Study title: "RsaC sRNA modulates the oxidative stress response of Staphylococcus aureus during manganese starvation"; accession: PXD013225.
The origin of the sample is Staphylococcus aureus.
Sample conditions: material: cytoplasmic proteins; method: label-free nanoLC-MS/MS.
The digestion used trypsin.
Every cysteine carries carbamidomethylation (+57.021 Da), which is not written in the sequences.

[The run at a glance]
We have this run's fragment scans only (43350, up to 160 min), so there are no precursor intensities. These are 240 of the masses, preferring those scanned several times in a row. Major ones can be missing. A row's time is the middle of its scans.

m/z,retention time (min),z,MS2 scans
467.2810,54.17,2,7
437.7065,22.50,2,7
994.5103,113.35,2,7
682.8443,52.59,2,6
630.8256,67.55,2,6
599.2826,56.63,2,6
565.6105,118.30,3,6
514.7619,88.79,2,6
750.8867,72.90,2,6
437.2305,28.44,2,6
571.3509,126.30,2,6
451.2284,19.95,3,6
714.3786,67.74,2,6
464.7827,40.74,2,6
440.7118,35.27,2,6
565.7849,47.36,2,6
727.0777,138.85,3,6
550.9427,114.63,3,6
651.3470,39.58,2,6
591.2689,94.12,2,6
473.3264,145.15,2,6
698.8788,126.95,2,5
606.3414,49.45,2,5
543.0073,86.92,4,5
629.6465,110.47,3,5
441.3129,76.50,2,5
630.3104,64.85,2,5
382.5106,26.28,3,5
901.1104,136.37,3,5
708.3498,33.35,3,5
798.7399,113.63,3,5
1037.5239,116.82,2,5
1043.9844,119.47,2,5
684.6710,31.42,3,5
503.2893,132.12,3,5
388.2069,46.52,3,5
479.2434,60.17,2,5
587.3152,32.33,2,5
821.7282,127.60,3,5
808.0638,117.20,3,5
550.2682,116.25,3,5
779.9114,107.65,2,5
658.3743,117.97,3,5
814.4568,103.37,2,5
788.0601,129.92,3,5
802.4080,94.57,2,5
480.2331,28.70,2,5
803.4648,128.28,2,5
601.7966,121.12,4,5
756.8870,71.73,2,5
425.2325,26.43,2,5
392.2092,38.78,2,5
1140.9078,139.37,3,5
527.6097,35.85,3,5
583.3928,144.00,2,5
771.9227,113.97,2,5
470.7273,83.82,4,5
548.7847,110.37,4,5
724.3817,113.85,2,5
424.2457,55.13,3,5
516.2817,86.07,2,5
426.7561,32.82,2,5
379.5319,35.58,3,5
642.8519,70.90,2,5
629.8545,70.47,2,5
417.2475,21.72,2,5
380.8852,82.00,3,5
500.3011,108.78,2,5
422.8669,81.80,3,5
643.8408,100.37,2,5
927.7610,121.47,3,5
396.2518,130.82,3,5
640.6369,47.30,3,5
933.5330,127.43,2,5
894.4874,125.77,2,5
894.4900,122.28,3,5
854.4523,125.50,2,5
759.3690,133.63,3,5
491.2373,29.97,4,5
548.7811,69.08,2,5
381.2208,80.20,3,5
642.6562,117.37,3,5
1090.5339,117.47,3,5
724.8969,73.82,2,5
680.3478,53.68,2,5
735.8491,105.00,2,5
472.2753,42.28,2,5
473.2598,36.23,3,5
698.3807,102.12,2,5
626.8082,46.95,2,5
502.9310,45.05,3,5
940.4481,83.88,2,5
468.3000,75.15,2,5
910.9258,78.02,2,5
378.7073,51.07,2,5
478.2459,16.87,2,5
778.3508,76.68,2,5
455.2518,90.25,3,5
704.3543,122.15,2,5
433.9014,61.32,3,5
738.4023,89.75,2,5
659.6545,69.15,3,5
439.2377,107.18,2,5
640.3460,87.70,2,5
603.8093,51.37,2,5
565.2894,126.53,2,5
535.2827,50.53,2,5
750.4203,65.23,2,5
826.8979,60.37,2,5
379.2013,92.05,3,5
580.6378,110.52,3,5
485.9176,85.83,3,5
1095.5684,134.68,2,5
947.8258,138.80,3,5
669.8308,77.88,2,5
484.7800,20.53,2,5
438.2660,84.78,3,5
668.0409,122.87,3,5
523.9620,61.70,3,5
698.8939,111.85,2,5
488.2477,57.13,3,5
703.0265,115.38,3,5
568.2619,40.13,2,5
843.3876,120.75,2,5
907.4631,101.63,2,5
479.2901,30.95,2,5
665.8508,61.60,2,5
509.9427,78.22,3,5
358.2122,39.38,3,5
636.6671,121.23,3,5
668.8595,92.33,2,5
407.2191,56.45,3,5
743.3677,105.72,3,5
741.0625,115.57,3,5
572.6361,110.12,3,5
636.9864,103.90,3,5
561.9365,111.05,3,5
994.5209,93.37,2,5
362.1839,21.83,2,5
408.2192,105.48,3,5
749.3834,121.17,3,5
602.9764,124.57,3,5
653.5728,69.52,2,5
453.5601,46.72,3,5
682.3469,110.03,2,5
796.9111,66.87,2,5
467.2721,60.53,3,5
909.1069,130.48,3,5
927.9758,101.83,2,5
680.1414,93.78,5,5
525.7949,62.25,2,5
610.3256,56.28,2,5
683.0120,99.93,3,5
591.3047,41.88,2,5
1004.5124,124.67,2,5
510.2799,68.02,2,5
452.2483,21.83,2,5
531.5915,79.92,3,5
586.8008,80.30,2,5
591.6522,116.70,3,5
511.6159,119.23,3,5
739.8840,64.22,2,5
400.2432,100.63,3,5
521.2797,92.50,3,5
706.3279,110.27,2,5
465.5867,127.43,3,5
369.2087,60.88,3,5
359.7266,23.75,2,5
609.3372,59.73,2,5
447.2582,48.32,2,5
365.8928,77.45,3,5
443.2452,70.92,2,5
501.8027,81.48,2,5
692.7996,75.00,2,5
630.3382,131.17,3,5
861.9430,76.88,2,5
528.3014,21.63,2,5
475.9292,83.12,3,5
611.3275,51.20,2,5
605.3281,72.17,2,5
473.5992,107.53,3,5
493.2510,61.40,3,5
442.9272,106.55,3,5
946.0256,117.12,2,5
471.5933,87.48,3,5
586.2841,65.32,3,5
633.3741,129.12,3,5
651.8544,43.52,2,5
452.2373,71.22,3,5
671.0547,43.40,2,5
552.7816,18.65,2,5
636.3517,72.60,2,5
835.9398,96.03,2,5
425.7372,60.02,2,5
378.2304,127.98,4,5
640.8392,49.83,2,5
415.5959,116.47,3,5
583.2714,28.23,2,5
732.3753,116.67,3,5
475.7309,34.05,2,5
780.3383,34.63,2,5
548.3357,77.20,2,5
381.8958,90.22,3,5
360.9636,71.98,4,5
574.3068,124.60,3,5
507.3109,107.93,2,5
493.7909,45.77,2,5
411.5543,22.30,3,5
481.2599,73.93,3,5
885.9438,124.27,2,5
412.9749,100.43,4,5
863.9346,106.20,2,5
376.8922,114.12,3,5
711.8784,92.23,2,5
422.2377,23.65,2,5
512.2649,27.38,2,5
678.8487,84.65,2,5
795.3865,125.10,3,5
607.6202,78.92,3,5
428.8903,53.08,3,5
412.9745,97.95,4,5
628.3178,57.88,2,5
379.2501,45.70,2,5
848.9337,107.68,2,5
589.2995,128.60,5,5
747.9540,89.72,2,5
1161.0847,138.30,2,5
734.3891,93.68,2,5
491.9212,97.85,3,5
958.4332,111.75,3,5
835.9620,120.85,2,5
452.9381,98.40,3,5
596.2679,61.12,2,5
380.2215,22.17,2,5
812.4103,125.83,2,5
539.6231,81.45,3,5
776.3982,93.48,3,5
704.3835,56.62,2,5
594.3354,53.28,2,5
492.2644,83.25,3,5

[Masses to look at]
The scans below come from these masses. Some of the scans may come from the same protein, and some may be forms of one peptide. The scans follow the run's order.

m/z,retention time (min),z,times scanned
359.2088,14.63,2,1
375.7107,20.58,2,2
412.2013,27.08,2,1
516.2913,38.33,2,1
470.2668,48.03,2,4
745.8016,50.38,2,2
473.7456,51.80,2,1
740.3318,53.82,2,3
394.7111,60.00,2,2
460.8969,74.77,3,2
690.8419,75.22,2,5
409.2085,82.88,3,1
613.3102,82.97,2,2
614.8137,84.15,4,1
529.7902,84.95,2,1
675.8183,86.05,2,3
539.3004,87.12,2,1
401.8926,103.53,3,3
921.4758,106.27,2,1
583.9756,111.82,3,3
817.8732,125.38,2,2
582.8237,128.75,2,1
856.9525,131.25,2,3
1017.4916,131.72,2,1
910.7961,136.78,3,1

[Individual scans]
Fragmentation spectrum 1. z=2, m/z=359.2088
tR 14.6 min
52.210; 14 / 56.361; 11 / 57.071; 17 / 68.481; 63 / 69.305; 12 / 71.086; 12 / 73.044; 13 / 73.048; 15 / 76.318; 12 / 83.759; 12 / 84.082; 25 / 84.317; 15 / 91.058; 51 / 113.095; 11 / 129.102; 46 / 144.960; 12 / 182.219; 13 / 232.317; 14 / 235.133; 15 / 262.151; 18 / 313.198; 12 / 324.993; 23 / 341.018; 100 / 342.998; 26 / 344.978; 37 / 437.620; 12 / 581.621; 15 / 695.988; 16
Proposed peptide: RGGKGSR
Chance of being right: 35%
Annotation: K-17 immonium at 84.08, y2 at 262.15

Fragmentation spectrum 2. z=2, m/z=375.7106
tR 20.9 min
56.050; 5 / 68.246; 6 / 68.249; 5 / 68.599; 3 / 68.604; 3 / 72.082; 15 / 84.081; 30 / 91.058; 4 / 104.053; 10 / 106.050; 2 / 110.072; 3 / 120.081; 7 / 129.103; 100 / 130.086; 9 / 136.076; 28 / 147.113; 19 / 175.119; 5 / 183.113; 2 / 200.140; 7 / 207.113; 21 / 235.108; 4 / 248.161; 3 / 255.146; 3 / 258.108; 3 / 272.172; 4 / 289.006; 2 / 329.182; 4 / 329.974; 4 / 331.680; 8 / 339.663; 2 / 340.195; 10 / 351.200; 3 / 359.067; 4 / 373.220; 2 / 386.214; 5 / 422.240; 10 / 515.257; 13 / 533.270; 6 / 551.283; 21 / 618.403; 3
Proposed peptide: AKEAGFK
Chance of being right: 90%
Annotation: K-17 immonium at 84.08, F immonium at 120.08, y1-18 at 129.10, y1-17 at 130.09, y1 at 147.11, b2-17 at 183.11, b2 at 200.14, internal EAG at 258.11, b3 at 329.18, y6-17^2+ at 331.68, y6^2+ at 340.20, y3 at 351.20, y4 at 422.24, y5-18 at 533.27, y5 at 551.28

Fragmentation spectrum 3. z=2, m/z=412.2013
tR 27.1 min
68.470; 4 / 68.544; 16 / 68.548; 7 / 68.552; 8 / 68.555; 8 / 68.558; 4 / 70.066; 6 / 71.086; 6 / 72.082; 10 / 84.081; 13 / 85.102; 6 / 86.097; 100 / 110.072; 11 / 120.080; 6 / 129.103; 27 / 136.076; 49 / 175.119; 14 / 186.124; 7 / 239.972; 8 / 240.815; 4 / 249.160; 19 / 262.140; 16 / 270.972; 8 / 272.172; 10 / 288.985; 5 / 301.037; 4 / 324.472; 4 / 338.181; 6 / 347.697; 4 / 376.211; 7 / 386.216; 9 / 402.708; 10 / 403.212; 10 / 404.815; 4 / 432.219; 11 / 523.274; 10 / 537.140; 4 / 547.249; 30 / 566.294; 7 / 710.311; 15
Proposed peptide: unknown

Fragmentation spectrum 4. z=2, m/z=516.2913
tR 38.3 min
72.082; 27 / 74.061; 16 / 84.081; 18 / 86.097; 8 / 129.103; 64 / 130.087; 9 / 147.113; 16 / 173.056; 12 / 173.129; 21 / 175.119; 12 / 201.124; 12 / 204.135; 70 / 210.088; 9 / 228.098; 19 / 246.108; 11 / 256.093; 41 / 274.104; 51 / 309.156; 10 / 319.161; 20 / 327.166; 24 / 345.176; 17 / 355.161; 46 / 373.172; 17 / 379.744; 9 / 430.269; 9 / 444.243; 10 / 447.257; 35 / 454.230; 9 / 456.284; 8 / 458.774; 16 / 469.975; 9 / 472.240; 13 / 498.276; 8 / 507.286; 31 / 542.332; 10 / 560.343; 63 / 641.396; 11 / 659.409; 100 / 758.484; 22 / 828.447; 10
Proposed peptide: N[Deamidated]GTVVIKDGK
Chance of being right: 99%
Annotation: V immonium at 72.08, T immonium at 74.06, K-17 immonium at 84.08, L/I immonium at 86.10, y1-18 at 129.10, y1-17 at 130.09, y1 at 147.11, b2 at 173.06, internal TV-28 at 173.13, internal TV at 201.12, y2 at 204.14, a3 at 246.11, b3-18 at 256.09, b3 at 274.10, y3 at 319.16, a4 at 345.18, b4-18 at 355.16, b4 at 373.17, y7^2+ at 379.74, y8^2+ at 430.27, a5 at 444.24, y4 at 447.26, b5-18 at 454.23, internal VIKD at 456.28, y9^2+ at 458.77, b5 at 472.24, prec-18^2+ at 507.29, y5-18 at 542.33, y5 at 560.34, y6-18 at 641.40, y6 at 659.41, y7 at 758.48, b8 at 828.45

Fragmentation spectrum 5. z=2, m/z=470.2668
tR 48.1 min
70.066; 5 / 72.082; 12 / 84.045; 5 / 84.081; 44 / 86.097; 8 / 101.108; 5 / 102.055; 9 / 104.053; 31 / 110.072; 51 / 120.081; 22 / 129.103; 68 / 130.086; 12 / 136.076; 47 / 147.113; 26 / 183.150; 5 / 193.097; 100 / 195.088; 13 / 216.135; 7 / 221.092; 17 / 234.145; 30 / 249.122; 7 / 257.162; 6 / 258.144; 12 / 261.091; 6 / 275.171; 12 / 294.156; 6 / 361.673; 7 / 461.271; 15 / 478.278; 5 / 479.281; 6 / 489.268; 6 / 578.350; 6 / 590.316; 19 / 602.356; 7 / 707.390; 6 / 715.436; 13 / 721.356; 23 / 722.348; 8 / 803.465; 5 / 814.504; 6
Proposed peptide: HGVLAVESK
Chance of being right: 99%
Annotation: V immonium at 72.08, E-18 immonium at 84.05, K-17 immonium at 84.08, L/I immonium at 86.10, K immonium at 101.11, E immonium at 102.06, H immonium at 110.07, y1-18 at 129.10, y1-17 at 130.09, y1 at 147.11, b2 at 195.09, y2-18 at 216.14, y2 at 234.15, y5-18^2+ at 258.14, b3 at 294.16, b5 at 478.28

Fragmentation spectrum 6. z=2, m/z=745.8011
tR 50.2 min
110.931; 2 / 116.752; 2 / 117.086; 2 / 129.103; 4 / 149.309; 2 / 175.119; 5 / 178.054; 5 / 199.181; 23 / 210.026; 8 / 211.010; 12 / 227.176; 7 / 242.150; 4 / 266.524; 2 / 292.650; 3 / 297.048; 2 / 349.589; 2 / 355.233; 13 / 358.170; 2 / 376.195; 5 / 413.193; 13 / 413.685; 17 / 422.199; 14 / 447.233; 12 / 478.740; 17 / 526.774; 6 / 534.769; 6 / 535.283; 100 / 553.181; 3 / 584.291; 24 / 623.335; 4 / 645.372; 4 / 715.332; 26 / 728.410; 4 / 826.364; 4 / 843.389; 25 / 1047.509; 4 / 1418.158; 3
Proposed peptide: unassigned

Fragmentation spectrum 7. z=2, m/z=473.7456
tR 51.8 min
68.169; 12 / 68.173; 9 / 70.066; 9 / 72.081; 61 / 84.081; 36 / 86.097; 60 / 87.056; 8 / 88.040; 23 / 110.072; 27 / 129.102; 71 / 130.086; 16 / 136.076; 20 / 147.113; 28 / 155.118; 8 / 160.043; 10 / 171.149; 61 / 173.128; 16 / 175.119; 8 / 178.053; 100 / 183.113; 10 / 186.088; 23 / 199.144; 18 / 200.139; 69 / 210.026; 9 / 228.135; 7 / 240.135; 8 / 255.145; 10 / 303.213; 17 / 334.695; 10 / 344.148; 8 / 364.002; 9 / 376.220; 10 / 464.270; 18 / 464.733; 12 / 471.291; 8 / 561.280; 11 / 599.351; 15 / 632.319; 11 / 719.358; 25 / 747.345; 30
Proposed peptide: NIDDLTQK
Chance of being right: 90%
Annotation: K-17 immonium at 84.08, L/I immonium at 86.10, a1 at 87.06, D immonium at 88.04, y1-18 at 129.10, y1-17 at 130.09, y1 at 147.11, a2 at 200.14, b2 at 228.14, internal IDD at 344.15, y3 at 376.22, prec-18^2+ at 464.73, y4-18 at 471.29, y6 at 719.36

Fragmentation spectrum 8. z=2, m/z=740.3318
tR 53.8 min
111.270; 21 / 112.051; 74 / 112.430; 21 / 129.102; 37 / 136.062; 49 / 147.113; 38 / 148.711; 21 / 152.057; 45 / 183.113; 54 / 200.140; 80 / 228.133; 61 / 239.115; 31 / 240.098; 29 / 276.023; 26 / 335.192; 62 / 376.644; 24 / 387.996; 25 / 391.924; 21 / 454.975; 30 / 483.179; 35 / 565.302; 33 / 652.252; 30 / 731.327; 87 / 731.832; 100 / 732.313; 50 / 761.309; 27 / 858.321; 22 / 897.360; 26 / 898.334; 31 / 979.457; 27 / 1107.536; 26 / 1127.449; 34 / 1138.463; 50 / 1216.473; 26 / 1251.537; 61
Proposed peptide: unknown

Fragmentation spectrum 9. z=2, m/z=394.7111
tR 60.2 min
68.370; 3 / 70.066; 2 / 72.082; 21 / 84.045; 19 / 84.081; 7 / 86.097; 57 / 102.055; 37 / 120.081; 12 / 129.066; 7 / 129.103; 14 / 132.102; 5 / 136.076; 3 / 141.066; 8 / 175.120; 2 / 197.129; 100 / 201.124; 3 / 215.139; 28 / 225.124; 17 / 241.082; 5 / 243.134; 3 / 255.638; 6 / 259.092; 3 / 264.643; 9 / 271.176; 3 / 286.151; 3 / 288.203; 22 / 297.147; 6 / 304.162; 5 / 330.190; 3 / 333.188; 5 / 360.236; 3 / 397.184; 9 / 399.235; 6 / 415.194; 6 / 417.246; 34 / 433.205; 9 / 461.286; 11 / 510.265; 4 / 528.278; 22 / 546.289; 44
Proposed peptide: [Acetyl]-SIEVGNK
Chance of being right: 95%
Annotation: V immonium at 72.08, E-18 immonium at 84.05, K-17 immonium at 84.08, L/I immonium at 86.10, a1 at 102.06, y1-18 at 129.10, a2 at 215.14, b2-18 at 225.12, b2 at 243.13, y5-18^2+ at 264.64, y6^2+ at 330.19, y4-18 at 399.24, y4 at 417.25, b5-18 at 510.27, y5-18 at 528.28, y5 at 546.29

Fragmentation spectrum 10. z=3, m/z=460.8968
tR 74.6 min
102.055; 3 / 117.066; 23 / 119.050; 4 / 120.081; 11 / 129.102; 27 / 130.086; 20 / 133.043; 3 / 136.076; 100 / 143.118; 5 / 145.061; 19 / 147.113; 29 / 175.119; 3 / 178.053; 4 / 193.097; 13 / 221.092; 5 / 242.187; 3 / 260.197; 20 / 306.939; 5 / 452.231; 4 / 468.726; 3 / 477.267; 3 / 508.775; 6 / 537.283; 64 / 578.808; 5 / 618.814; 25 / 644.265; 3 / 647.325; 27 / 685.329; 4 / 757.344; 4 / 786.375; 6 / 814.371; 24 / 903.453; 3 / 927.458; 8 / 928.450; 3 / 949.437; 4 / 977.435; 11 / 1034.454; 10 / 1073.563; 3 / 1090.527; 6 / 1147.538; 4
Proposed peptide: SGYGLDRENELK
Chance of being right: 99%
Annotation: E immonium at 102.06, a2 at 117.07, y1-18 at 129.10, y1-17 at 130.09, Y immonium at 136.08, b2 at 145.06, y1 at 147.11, internal GY-28 at 193.10, internal GY at 221.09, y2-18 at 242.19, y2 at 260.20, y7^2+ at 452.23, y8^2+ at 508.78, y9^2+ at 537.28, y10^2+ at 618.81, y11^2+ at 647.33, y7 at 903.45, y9 at 1073.56

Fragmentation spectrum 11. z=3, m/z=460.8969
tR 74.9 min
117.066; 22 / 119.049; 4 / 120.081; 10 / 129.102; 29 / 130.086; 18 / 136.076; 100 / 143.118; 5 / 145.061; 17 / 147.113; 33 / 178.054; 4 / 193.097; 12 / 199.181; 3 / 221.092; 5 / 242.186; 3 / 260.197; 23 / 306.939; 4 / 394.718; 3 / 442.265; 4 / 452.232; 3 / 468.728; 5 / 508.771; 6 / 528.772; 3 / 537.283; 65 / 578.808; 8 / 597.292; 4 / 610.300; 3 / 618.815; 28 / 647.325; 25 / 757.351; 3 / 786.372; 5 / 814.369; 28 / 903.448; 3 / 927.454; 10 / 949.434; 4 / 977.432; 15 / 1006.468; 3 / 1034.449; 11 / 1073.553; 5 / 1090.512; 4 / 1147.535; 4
Same precursor as scan 10 and at about the same time. Recurring here: that scan's y2, y7, y7^2+, y8^2+, y9, y9^2+, y10^2+ and y11^2+.
Proposed peptide: SGYGLDRENELK
Chance of being right: 99%
Annotation: a2 at 117.07, y1-18 at 129.10, y1-17 at 130.09, Y immonium at 136.08, b2 at 145.06, y1 at 147.11, internal GY-28 at 193.10, internal GY at 221.09, y2-18 at 242.19, y2 at 260.20, y6^2+ at 394.72, y7^2+ at 452.23, y8^2+ at 508.77, y9-17^2+ at 528.77, y9^2+ at 537.28, y10-17^2+ at 610.30, y10^2+ at 618.82, y11^2+ at 647.33, y7 at 903.45, y9 at 1073.55

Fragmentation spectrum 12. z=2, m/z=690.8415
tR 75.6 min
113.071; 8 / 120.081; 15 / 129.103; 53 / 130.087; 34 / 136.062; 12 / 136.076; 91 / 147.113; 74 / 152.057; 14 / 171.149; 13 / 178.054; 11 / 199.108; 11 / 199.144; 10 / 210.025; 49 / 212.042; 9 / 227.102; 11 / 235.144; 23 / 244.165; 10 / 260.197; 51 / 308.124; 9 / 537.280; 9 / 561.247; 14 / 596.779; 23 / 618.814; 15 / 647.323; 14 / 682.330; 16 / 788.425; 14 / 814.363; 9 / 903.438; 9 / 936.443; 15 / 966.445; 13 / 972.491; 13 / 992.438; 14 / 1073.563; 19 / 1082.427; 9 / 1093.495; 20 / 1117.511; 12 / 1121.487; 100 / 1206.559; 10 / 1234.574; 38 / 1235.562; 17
Same neutral mass as scan 10, at another charge. The peaks in common include that scan's y1, y2, y9, y9^2+, y10^2+ and y11^2+.
Proposed peptide: SGYGLDRENELK
Chance of being right: 99%
Annotation: y1-18 at 129.10, y1-17 at 130.09, Y immonium at 136.08, y1 at 147.11, y2 at 260.20, b3 at 308.12, y9^2+ at 537.28, b10^2+ at 561.25, y10^2+ at 618.81, y11^2+ at 647.32, prec-17^2+ at 682.33, y6 at 788.43, b9 at 992.44, y9 at 1073.56, a10 at 1093.50, b10 at 1121.49, b11 at 1234.57

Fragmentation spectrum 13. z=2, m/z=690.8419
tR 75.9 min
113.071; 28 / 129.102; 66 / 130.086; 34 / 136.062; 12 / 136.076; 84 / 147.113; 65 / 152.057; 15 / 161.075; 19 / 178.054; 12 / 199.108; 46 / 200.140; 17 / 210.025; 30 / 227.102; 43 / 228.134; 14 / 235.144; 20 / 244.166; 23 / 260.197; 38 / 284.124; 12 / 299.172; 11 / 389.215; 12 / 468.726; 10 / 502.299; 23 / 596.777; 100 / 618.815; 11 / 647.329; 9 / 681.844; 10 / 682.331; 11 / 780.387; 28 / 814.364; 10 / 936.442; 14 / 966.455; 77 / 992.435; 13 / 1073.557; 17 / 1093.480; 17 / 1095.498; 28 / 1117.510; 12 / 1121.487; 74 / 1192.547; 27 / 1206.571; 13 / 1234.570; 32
The same neutral mass as scan 11, at another charge. Recurring here: that scan's y1, y2, y9, y10^2+ and y11^2+.
Proposed peptide: SGYGLDRENELK
Chance of being right: 99%
Annotation: y1-18 at 129.10, y1-17 at 130.09, Y immonium at 136.08, y1 at 147.11, y2 at 260.20, y10^2+ at 618.82, y11^2+ at 647.33, prec-17^2+ at 682.33, b9 at 992.44, y9 at 1073.56, b10 at 1121.49, a11 at 1206.57, b11 at 1234.57

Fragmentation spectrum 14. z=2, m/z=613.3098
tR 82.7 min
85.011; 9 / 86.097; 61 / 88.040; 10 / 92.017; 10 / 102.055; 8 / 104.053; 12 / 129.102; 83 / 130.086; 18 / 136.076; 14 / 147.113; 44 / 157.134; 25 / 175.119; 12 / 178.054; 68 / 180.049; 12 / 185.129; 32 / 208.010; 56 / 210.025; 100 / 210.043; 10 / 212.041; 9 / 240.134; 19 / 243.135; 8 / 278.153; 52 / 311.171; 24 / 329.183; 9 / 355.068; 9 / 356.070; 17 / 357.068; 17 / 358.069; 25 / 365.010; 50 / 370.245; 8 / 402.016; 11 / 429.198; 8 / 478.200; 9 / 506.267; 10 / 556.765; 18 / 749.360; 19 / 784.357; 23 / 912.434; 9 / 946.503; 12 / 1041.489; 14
Proposed peptide: LAEKYDLDMK
Chance of being right: 99%
Annotation: L/I immonium at 86.10, D immonium at 88.04, E immonium at 102.06, M immonium at 104.05, y1-18 at 129.10, y1-17 at 130.09, Y immonium at 136.08, y1 at 147.11, a2 at 157.13, b2 at 185.13, y2 at 278.15, internal AEK-18 at 311.17, internal AEK at 329.18, y4 at 506.27, y9^2+ at 556.77, y6 at 784.36, y7 at 912.43, y8 at 1041.49

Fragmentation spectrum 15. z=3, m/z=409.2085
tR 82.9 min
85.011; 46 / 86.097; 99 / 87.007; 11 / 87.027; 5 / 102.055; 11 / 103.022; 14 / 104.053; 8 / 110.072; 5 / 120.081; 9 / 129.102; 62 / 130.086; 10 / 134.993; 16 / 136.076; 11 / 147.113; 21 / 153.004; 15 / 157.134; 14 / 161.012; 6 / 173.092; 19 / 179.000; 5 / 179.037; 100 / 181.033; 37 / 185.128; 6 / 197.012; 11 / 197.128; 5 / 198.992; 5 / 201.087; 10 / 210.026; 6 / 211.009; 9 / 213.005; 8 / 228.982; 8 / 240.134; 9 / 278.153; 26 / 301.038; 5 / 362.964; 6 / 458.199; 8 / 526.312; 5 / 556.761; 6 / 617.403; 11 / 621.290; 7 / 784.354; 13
Same neutral mass as scan 14, at another charge and at about the same time. Shared peaks include scan 14's b2, y1, y2 and y6.
Proposed peptide: LAEKYDLDMK
Chance of being right: 99%
Annotation: L/I immonium at 86.10, E immonium at 102.06, M immonium at 104.05, y1-18 at 129.10, y1-17 at 130.09, Y immonium at 136.08, y1 at 147.11, a2 at 157.13, b2 at 185.13, y2 at 278.15, y5 at 621.29, y6 at 784.35

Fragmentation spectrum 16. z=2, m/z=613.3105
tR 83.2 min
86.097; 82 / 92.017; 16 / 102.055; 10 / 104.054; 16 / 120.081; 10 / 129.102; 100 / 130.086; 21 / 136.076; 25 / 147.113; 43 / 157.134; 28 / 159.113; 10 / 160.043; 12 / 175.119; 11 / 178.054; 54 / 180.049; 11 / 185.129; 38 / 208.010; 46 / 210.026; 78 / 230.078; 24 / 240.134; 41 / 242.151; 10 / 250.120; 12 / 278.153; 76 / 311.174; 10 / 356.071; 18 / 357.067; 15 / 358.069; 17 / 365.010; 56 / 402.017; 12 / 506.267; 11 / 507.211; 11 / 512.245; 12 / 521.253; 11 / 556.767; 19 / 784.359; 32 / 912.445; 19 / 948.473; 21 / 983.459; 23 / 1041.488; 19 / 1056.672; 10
Same precursor as scan 14 and at about the same time. Recurring here: that scan's b2, y1, y2, y4, y6, y7, y8 and y9^2+.
Proposed peptide: LAEKYDLDMK
Chance of being right: 99%
Annotation: L/I immonium at 86.10, E immonium at 102.06, M immonium at 104.05, y1-18 at 129.10, y1-17 at 130.09, Y immonium at 136.08, y1 at 147.11, a2 at 157.13, b2 at 185.13, y2 at 278.15, y4 at 506.27, internal YDLD at 507.21, y8-18^2+ at 512.25, y8^2+ at 521.25, y9^2+ at 556.77, y6 at 784.36, y7 at 912.45, b8 at 948.47, y8 at 1041.49

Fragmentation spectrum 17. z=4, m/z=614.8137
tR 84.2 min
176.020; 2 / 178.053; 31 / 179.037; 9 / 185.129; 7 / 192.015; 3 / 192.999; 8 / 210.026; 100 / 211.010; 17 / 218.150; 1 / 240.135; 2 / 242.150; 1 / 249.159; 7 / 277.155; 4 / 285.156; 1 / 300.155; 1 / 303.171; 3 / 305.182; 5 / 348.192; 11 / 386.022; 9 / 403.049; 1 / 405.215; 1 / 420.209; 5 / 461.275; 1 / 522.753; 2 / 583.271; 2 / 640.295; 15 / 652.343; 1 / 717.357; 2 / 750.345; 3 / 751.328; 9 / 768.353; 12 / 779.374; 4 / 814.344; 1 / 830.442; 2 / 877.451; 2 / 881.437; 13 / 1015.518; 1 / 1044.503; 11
Proposed peptide: none found

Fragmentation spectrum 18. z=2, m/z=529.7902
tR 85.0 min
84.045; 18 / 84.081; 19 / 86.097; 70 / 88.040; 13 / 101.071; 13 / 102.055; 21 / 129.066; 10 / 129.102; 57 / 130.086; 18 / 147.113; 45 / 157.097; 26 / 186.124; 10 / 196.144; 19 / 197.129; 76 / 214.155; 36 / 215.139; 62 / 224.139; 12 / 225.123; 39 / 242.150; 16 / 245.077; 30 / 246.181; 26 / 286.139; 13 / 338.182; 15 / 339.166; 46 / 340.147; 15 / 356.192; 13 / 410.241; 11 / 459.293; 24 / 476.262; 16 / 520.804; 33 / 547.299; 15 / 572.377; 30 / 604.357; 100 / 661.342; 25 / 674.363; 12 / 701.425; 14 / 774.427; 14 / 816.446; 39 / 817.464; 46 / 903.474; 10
Proposed peptide: ELDELNVVK
Chance of being right: 99%
Annotation: E-18 immonium at 84.05, K-17 immonium at 84.08, L/I immonium at 86.10, D immonium at 88.04, a1 at 102.06, y1-18 at 129.10, y1-17 at 130.09, y1 at 147.11, a2 at 215.14, b2-18 at 225.12, y2 at 246.18, b3-18 at 340.15, y4 at 459.29, y5 at 572.38, y6 at 701.43, y7 at 816.45
Probably co-isolated: GVEINGAFPR/2 at m/z 530.28, with b2 at 157.10, b3 at 286.14, y5 at 547.30, y6 at 661.34, y7 at 774.43, y8 at 903.47

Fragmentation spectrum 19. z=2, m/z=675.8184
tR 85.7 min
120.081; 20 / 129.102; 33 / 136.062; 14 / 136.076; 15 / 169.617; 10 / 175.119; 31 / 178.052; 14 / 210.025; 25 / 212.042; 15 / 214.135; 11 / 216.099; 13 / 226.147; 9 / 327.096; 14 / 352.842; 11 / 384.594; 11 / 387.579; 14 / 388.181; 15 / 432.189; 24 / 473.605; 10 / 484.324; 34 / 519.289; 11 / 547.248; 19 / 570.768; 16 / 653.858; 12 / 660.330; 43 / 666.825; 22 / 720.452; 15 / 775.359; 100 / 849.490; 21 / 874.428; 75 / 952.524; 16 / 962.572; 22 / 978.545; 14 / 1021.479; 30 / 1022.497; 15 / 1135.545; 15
Proposed peptide: GGTNFVDIENER
Chance of being right: 99%
Annotation: F immonium at 120.08, y1 at 175.12, b3 at 216.10, y6^2+ at 388.18, y4 at 547.25, y5 at 660.33, y6 at 775.36, y7 at 874.43, y8 at 1021.48, y9 at 1135.55

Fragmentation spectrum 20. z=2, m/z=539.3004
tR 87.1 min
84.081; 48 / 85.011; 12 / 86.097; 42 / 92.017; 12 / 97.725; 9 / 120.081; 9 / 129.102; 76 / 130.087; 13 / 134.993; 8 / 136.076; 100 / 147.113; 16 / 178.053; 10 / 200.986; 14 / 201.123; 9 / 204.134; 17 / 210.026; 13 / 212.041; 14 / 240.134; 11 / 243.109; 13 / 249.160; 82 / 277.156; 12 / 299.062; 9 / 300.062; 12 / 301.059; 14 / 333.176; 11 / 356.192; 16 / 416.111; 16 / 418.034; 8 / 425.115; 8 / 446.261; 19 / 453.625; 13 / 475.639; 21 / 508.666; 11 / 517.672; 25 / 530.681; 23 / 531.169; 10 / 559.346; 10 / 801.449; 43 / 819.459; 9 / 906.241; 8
Proposed peptide: YINQILEGK
Chance of being right: 99%
Annotation: K-17 immonium at 84.08, L/I immonium at 86.10, y1-18 at 129.10, y1-17 at 130.09, Y immonium at 136.08, y1 at 147.11, y2 at 204.13, internal NQ at 243.11, a2 at 249.16, b2 at 277.16, y3 at 333.18, internal INQ at 356.19, y4 at 446.26, y5 at 559.35, y7 at 801.45

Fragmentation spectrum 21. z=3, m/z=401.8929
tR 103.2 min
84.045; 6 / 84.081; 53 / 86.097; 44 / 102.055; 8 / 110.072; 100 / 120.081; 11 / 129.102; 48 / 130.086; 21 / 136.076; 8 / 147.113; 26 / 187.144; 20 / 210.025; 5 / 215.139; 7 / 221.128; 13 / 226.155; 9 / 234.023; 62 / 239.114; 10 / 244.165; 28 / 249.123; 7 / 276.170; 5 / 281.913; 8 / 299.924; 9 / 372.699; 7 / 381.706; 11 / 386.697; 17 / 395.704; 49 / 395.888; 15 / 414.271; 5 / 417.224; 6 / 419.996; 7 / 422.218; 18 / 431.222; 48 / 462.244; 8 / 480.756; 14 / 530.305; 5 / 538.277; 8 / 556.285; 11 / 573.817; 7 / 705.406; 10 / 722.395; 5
Proposed peptide: HTFLGPHAVPK
Chance of being right: 99%
Annotation: K-17 immonium at 84.08, L/I immonium at 86.10, H immonium at 110.07, F immonium at 120.08, y1-18 at 129.10, y1-17 at 130.09, y1 at 147.11, internal TF-28 at 221.13, y2-18 at 226.16, b2 at 239.11, y2 at 244.17, internal TF at 249.12, y5^2+ at 276.17, b7-18^2+ at 386.70, b7^2+ at 395.70, prec-18^3+ at 395.89, y4 at 414.27, b8-18^2+ at 422.22, b8^2+ at 431.22, b9^2+ at 480.76, b5-18 at 538.28, b5 at 556.29, y7 at 705.41

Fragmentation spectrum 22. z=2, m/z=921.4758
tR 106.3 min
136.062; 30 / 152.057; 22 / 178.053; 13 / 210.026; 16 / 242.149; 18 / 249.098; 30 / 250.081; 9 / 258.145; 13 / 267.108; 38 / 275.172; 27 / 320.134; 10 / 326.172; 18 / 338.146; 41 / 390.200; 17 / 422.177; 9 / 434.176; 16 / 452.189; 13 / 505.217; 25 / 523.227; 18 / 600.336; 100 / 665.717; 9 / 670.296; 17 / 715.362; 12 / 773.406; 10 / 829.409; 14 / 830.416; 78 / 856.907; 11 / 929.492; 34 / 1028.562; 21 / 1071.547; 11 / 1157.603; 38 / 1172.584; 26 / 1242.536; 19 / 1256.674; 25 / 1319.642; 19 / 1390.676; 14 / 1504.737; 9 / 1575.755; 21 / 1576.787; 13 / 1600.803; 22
Proposed peptide: LQSEQVEVVGPIQMER
Chance of being right: 90%
Annotation: b2 at 242.15, y6 at 773.41, y7 at 830.42, y8 at 929.49, y9 at 1028.56, y10 at 1157.60, y11 at 1256.67, y14 at 1600.80
Probably co-isolated: EHANAFTELNDPIDQK/2 at m/z 921.44, with b2 at 267.11, y2 at 275.17, b3 at 338.15, y3 at 390.20, b4 at 452.19, b5 at 523.23, y5 at 600.34, b6 at 670.30, y6 at 715.36, y7 at 829.41, y10 at 1172.58, b11 at 1242.54, y13 at 1504.74

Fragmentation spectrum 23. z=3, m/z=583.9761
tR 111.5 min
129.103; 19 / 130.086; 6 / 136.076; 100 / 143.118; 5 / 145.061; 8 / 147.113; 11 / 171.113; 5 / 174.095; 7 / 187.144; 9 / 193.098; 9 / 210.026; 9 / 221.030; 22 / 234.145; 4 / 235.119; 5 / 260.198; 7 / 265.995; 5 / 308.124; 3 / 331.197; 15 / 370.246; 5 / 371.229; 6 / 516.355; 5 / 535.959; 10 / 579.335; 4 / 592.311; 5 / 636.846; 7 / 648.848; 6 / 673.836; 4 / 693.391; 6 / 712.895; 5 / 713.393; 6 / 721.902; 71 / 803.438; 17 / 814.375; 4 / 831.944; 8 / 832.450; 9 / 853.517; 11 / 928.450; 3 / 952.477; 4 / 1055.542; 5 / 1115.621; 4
Compared with scan 13, the neutral mass is about 369.24 Da heavier. Recurring here: that scan's y1 and y2. Moved by the same mass, divided by the ion's charge: scan 13's y10^2+ to 803.44 (y13^2+ here), y11^2+ to 831.94 (y14^2+ here).
Proposed peptide: SGYGLDRENELKQLK
Chance of being right: 99%
Annotation: y1-18 at 129.10, y1-17 at 130.09, Y immonium at 136.08, internal GL-28 at 143.12, b2 at 145.06, y1 at 147.11, internal GL at 171.11, y2 at 260.20, b3 at 308.12, y3-18 at 370.25, y3-17 at 371.23, y4 at 516.36, y13^3+ at 535.96, y9^2+ at 579.34, y10^2+ at 636.85, y11^2+ at 693.39, y12-18^2+ at 712.90, y12-17^2+ at 713.39, y12^2+ at 721.90, y13^2+ at 803.44, y14^2+ at 831.94, y14^2+ isotope at 832.45

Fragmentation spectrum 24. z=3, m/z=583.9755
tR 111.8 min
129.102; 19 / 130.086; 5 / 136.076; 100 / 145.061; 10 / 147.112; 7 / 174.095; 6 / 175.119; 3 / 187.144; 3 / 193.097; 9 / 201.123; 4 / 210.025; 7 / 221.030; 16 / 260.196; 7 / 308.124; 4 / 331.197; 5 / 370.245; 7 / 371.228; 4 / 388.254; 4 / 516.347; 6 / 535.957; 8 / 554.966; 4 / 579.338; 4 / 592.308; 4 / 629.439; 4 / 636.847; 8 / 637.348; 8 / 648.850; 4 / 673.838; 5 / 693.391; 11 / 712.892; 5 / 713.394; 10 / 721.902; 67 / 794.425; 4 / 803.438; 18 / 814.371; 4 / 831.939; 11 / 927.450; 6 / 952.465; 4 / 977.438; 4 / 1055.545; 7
The same precursor as scan 23 and at about the same time. Shared peaks include that scan's y4, y9^2+, y10^2+, y11^2+, y12^2+, y13^2+, y13^3+ and y14^2+.
Proposed peptide: SGYGLDRENELKQLK
Chance of being right: 99%
Annotation: y1-18 at 129.10, y1-17 at 130.09, Y immonium at 136.08, b2 at 145.06, y1 at 147.11, y2 at 260.20, b3 at 308.12, y3-18 at 370.25, y3-17 at 371.23, y3 at 388.25, y4 at 516.35, y13^3+ at 535.96, y14^3+ at 554.97, y9^2+ at 579.34, y5 at 629.44, y10^2+ at 636.85, y10^2+ isotope at 637.35, y11^2+ at 693.39, y12-18^2+ at 712.89, y12-17^2+ at 713.39, y12^2+ at 721.90, y13-18^2+ at 794.43, y13^2+ at 803.44, y14^2+ at 831.94

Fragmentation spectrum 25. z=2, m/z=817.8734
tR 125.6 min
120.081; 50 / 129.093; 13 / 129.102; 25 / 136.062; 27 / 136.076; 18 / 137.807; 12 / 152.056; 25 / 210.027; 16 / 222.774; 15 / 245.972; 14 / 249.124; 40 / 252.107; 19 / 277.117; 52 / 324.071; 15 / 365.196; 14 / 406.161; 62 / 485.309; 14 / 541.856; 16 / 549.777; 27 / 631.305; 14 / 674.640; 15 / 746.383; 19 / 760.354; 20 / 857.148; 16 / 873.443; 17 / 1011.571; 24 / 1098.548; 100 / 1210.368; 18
Proposed peptide: FEEMPQLESSFYK
Chance of being right: 99%
Annotation: F immonium at 120.08, y1-18 at 129.10, Y immonium at 136.08, a2 at 249.12, b2 at 277.12, b3 at 406.16, y9^2+ at 549.78, y5 at 631.31, y6 at 760.35, y7 at 873.44, y9 at 1098.55

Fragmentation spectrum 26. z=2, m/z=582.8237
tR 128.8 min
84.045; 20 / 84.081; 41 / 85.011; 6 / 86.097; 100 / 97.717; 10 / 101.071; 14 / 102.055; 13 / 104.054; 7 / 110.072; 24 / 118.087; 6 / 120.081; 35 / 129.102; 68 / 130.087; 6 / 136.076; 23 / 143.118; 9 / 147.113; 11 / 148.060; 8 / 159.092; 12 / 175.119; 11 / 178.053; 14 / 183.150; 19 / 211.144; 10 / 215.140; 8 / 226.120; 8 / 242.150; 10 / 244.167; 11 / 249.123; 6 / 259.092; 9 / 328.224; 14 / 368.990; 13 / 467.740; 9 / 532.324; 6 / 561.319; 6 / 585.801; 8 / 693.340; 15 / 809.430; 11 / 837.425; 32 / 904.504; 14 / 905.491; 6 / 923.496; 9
Proposed peptide: GAIYRFEPLV
Chance of being right: 95%
Annotation: E-18 immonium at 84.05, L/I immonium at 86.10, a2 at 101.07, E immonium at 102.06, y1 at 118.09, F immonium at 120.08, Y immonium at 136.08, b3 at 242.15, y3 at 328.22, b8^2+ at 467.74, b5 at 561.32, a7 at 809.43, b7 at 837.43, y7-18 at 905.49, y7 at 923.50

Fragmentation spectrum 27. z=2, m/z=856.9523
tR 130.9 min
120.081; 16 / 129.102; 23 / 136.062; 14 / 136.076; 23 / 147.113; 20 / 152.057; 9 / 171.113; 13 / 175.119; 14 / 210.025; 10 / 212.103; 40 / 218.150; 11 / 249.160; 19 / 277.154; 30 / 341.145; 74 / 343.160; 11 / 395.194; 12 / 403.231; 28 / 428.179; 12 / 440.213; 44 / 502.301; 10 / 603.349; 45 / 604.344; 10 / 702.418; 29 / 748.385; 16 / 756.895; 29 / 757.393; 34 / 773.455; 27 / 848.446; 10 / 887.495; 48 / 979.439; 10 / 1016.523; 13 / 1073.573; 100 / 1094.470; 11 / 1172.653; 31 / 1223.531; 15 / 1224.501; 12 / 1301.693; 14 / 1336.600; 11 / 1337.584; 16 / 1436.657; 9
Proposed peptide: LSPNEVWNAVTVNAAK
Chance of being right: 99%
Annotation: y1-18 at 129.10, y1 at 147.11, internal AV at 171.11, internal PN at 212.10, y2 at 218.15, internal PNE at 341.15, internal NEV at 343.16, b4-17 at 395.19, y4 at 403.23, internal SPNE at 428.18, internal PNEV at 440.21, y5 at 502.30, y6 at 603.35, y7 at 702.42, y14-17^2+ at 748.39, y14^2+ at 756.90, y14^2+ isotope at 757.39, y8 at 773.46, prec-17^2+ at 848.45, y9 at 887.50, y10 at 1073.57, y11 at 1172.65, y12 at 1301.69

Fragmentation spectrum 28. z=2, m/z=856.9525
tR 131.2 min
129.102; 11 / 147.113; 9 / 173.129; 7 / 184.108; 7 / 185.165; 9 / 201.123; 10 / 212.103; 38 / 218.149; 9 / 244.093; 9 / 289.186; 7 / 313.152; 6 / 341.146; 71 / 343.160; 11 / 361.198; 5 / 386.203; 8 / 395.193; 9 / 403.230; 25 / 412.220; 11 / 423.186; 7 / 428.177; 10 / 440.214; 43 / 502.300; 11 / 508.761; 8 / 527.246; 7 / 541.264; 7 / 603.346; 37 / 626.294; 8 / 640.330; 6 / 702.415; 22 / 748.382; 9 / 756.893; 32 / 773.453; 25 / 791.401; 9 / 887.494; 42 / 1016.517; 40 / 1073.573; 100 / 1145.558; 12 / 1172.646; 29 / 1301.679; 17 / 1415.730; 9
The same precursor as scan 27 and at about the same time. Recurring here: scan 27's y6, y7, y8, y9, y10, y11, y12 and y14^2+.
Proposed peptide: LSPNEVWNAVTVNAAK
Chance of being right: 99%
Annotation: y1-18 at 129.10, y1 at 147.11, a2 at 173.13, internal PN-28 at 184.11, b2 at 201.12, internal PN at 212.10, y2 at 218.15, internal NE at 244.09, y3 at 289.19, internal PNE at 341.15, internal NEV at 343.16, y4-17 at 386.20, b4-17 at 395.19, y4 at 403.23, b4 at 412.22, internal SPNE at 428.18, internal PNEV at 440.21, y5 at 502.30, b5 at 541.26, y6 at 603.35, internal PNEVW at 626.29, b6 at 640.33, y7 at 702.42, y14-17^2+ at 748.38, y14^2+ at 756.89, y8 at 773.45, y15-18^2+ at 791.40, y9 at 887.49, y10 at 1073.57, y11 at 1172.65, y12 at 1301.68, y13 at 1415.73

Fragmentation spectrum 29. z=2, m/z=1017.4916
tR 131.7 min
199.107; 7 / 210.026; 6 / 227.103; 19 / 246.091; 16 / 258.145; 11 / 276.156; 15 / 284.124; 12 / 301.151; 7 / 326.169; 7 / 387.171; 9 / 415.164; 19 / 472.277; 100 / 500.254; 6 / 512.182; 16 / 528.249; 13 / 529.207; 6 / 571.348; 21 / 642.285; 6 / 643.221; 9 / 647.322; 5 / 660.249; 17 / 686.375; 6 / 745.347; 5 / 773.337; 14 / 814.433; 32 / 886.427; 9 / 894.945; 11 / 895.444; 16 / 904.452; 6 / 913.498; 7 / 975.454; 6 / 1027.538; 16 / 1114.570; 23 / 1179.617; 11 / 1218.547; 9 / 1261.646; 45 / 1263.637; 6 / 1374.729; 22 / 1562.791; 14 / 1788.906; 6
Proposed peptide: MNPEGMIFSNVGADVPVEK
Chance of being right: 99%
Annotation: internal PE-28 at 199.11, internal PE at 227.10, b2 at 246.09, y2-18 at 258.15, y2 at 276.16, internal PEG at 284.12, internal SNV at 301.15, internal PVE at 326.17, internal PEGM at 415.16, y4 at 472.28, b5-17 at 512.18, internal PEGMI at 528.25, b5 at 529.21, y5 at 571.35, b6-17 at 643.22, b6 at 660.25, y6 at 686.38, b7 at 773.34, y8 at 814.43, y17-17^2+ at 886.43, y17^2+ at 894.95, y17^2+ isotope at 895.44, y9 at 913.50, y10 at 1027.54, y11 at 1114.57, y12 at 1261.65, y13 at 1374.73, y15 at 1562.79, y17 at 1788.91

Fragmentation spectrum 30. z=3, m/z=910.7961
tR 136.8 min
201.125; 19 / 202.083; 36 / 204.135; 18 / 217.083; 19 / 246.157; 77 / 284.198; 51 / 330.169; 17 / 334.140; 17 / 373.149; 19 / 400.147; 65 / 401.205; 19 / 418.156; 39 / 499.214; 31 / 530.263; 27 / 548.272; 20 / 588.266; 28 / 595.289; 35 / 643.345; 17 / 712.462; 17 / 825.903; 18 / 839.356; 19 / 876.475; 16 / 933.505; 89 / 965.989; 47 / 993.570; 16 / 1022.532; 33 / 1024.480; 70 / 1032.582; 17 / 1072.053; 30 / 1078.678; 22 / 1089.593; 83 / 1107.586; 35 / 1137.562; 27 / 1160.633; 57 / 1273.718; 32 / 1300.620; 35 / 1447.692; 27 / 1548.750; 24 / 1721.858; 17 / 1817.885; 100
Proposed peptide: NSDTVAVLLPATTFYLGKEDYADAR
Chance of being right: 99%
Annotation: internal TV at 201.13, b2 at 202.08, internal DT at 217.08, y2 at 246.16, internal AVL at 284.20, b4-18 at 400.15, b4 at 418.16, b5-18 at 499.21, b6 at 588.27, y5 at 595.29, y7 at 839.36, y17^2+ at 965.99, y18^2+ at 1022.53, y9 at 1024.48, y19^2+ at 1072.05, y20^2+ at 1107.59, y10 at 1137.56, y11 at 1300.62, y12 at 1447.69, y13 at 1548.75, y16 at 1817.89

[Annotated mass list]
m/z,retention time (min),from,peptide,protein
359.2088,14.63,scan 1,RGGKGSR (only a guess),"General stress protein 13 (A0A6N3DJY1), if the peptide is right"
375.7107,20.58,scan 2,AKEAGFK,hutI
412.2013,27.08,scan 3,unknown,-
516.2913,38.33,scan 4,N[Deamidated]GTVVIKDGK,hutI
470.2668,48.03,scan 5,HGVLAVESK,hutI
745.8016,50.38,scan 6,unknown,-
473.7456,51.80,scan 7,NIDDLTQK,fni
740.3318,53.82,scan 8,unknown,-
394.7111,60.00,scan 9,[Acetyl]-SIEVGNK,General stress protein 13 (A0A6N3DJY1)
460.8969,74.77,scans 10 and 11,SGYGLDRENELK,hutI
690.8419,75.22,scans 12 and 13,SGYGLDRENELK,hutI
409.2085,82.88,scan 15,LAEKYDLDMK,hutI
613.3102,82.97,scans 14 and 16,LAEKYDLDMK,hutI
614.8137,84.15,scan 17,unknown,-
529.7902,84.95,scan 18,ELDELNVVK,hutI
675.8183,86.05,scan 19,GGTNFVDIENER,fni
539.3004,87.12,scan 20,YINQILEGK,YdhG-like domain-containing protein (A0A5S9C746)
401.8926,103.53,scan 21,HTFLGPHAVPK,hutI
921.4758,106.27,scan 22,LQSEQVEVVGPIQMER,VOC family protein (A0A6B1RRT6)
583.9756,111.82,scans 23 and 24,SGYGLDRENELKQLK,hutI
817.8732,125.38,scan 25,FEEMPQLESSFYK,YdhG-like domain-containing protein (A0A5S9C746)
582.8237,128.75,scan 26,GAIYRFEPLV,VOC family protein (A0A6B1RRT6)
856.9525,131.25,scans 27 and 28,LSPNEVWNAVTVNAAK,a variant or close relative of hutI
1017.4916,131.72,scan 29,MNPEGMIFSNVGADVPVEK,fni
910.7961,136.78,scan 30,NSDTVAVLLPATTFYLGKEDYADAR,hutI

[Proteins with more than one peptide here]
- Scans 2, 4, 5, 10, 11, 12, 13, 14, 15, 16, 18, 21, 23, 24, 27, 28 and 30: 10 peptides of Imidazolonepropionase (hutI, P64417) or of its close relatives.
- Scans 7, 19 and 29: 3 peptides of Isopentenyl-diphosphate delta-isomerase (fni, P58052). These scans cover residues 115-133, 214-225 and 320-327 of its 349 residues.
- Scans 20 and 25: 2 peptides of YdhG-like domain-containing protein (TMSFP482_23180, A0A5S9C746). These scans cover residues 145-157 and 186-194 of its 199 residues.
- Scans 22 and 26: 2 peptides of VOC family protein (GAY51_01255, A0A6B1RRT6). These scans cover residues 104-119 and 245-254 of its 254 residues.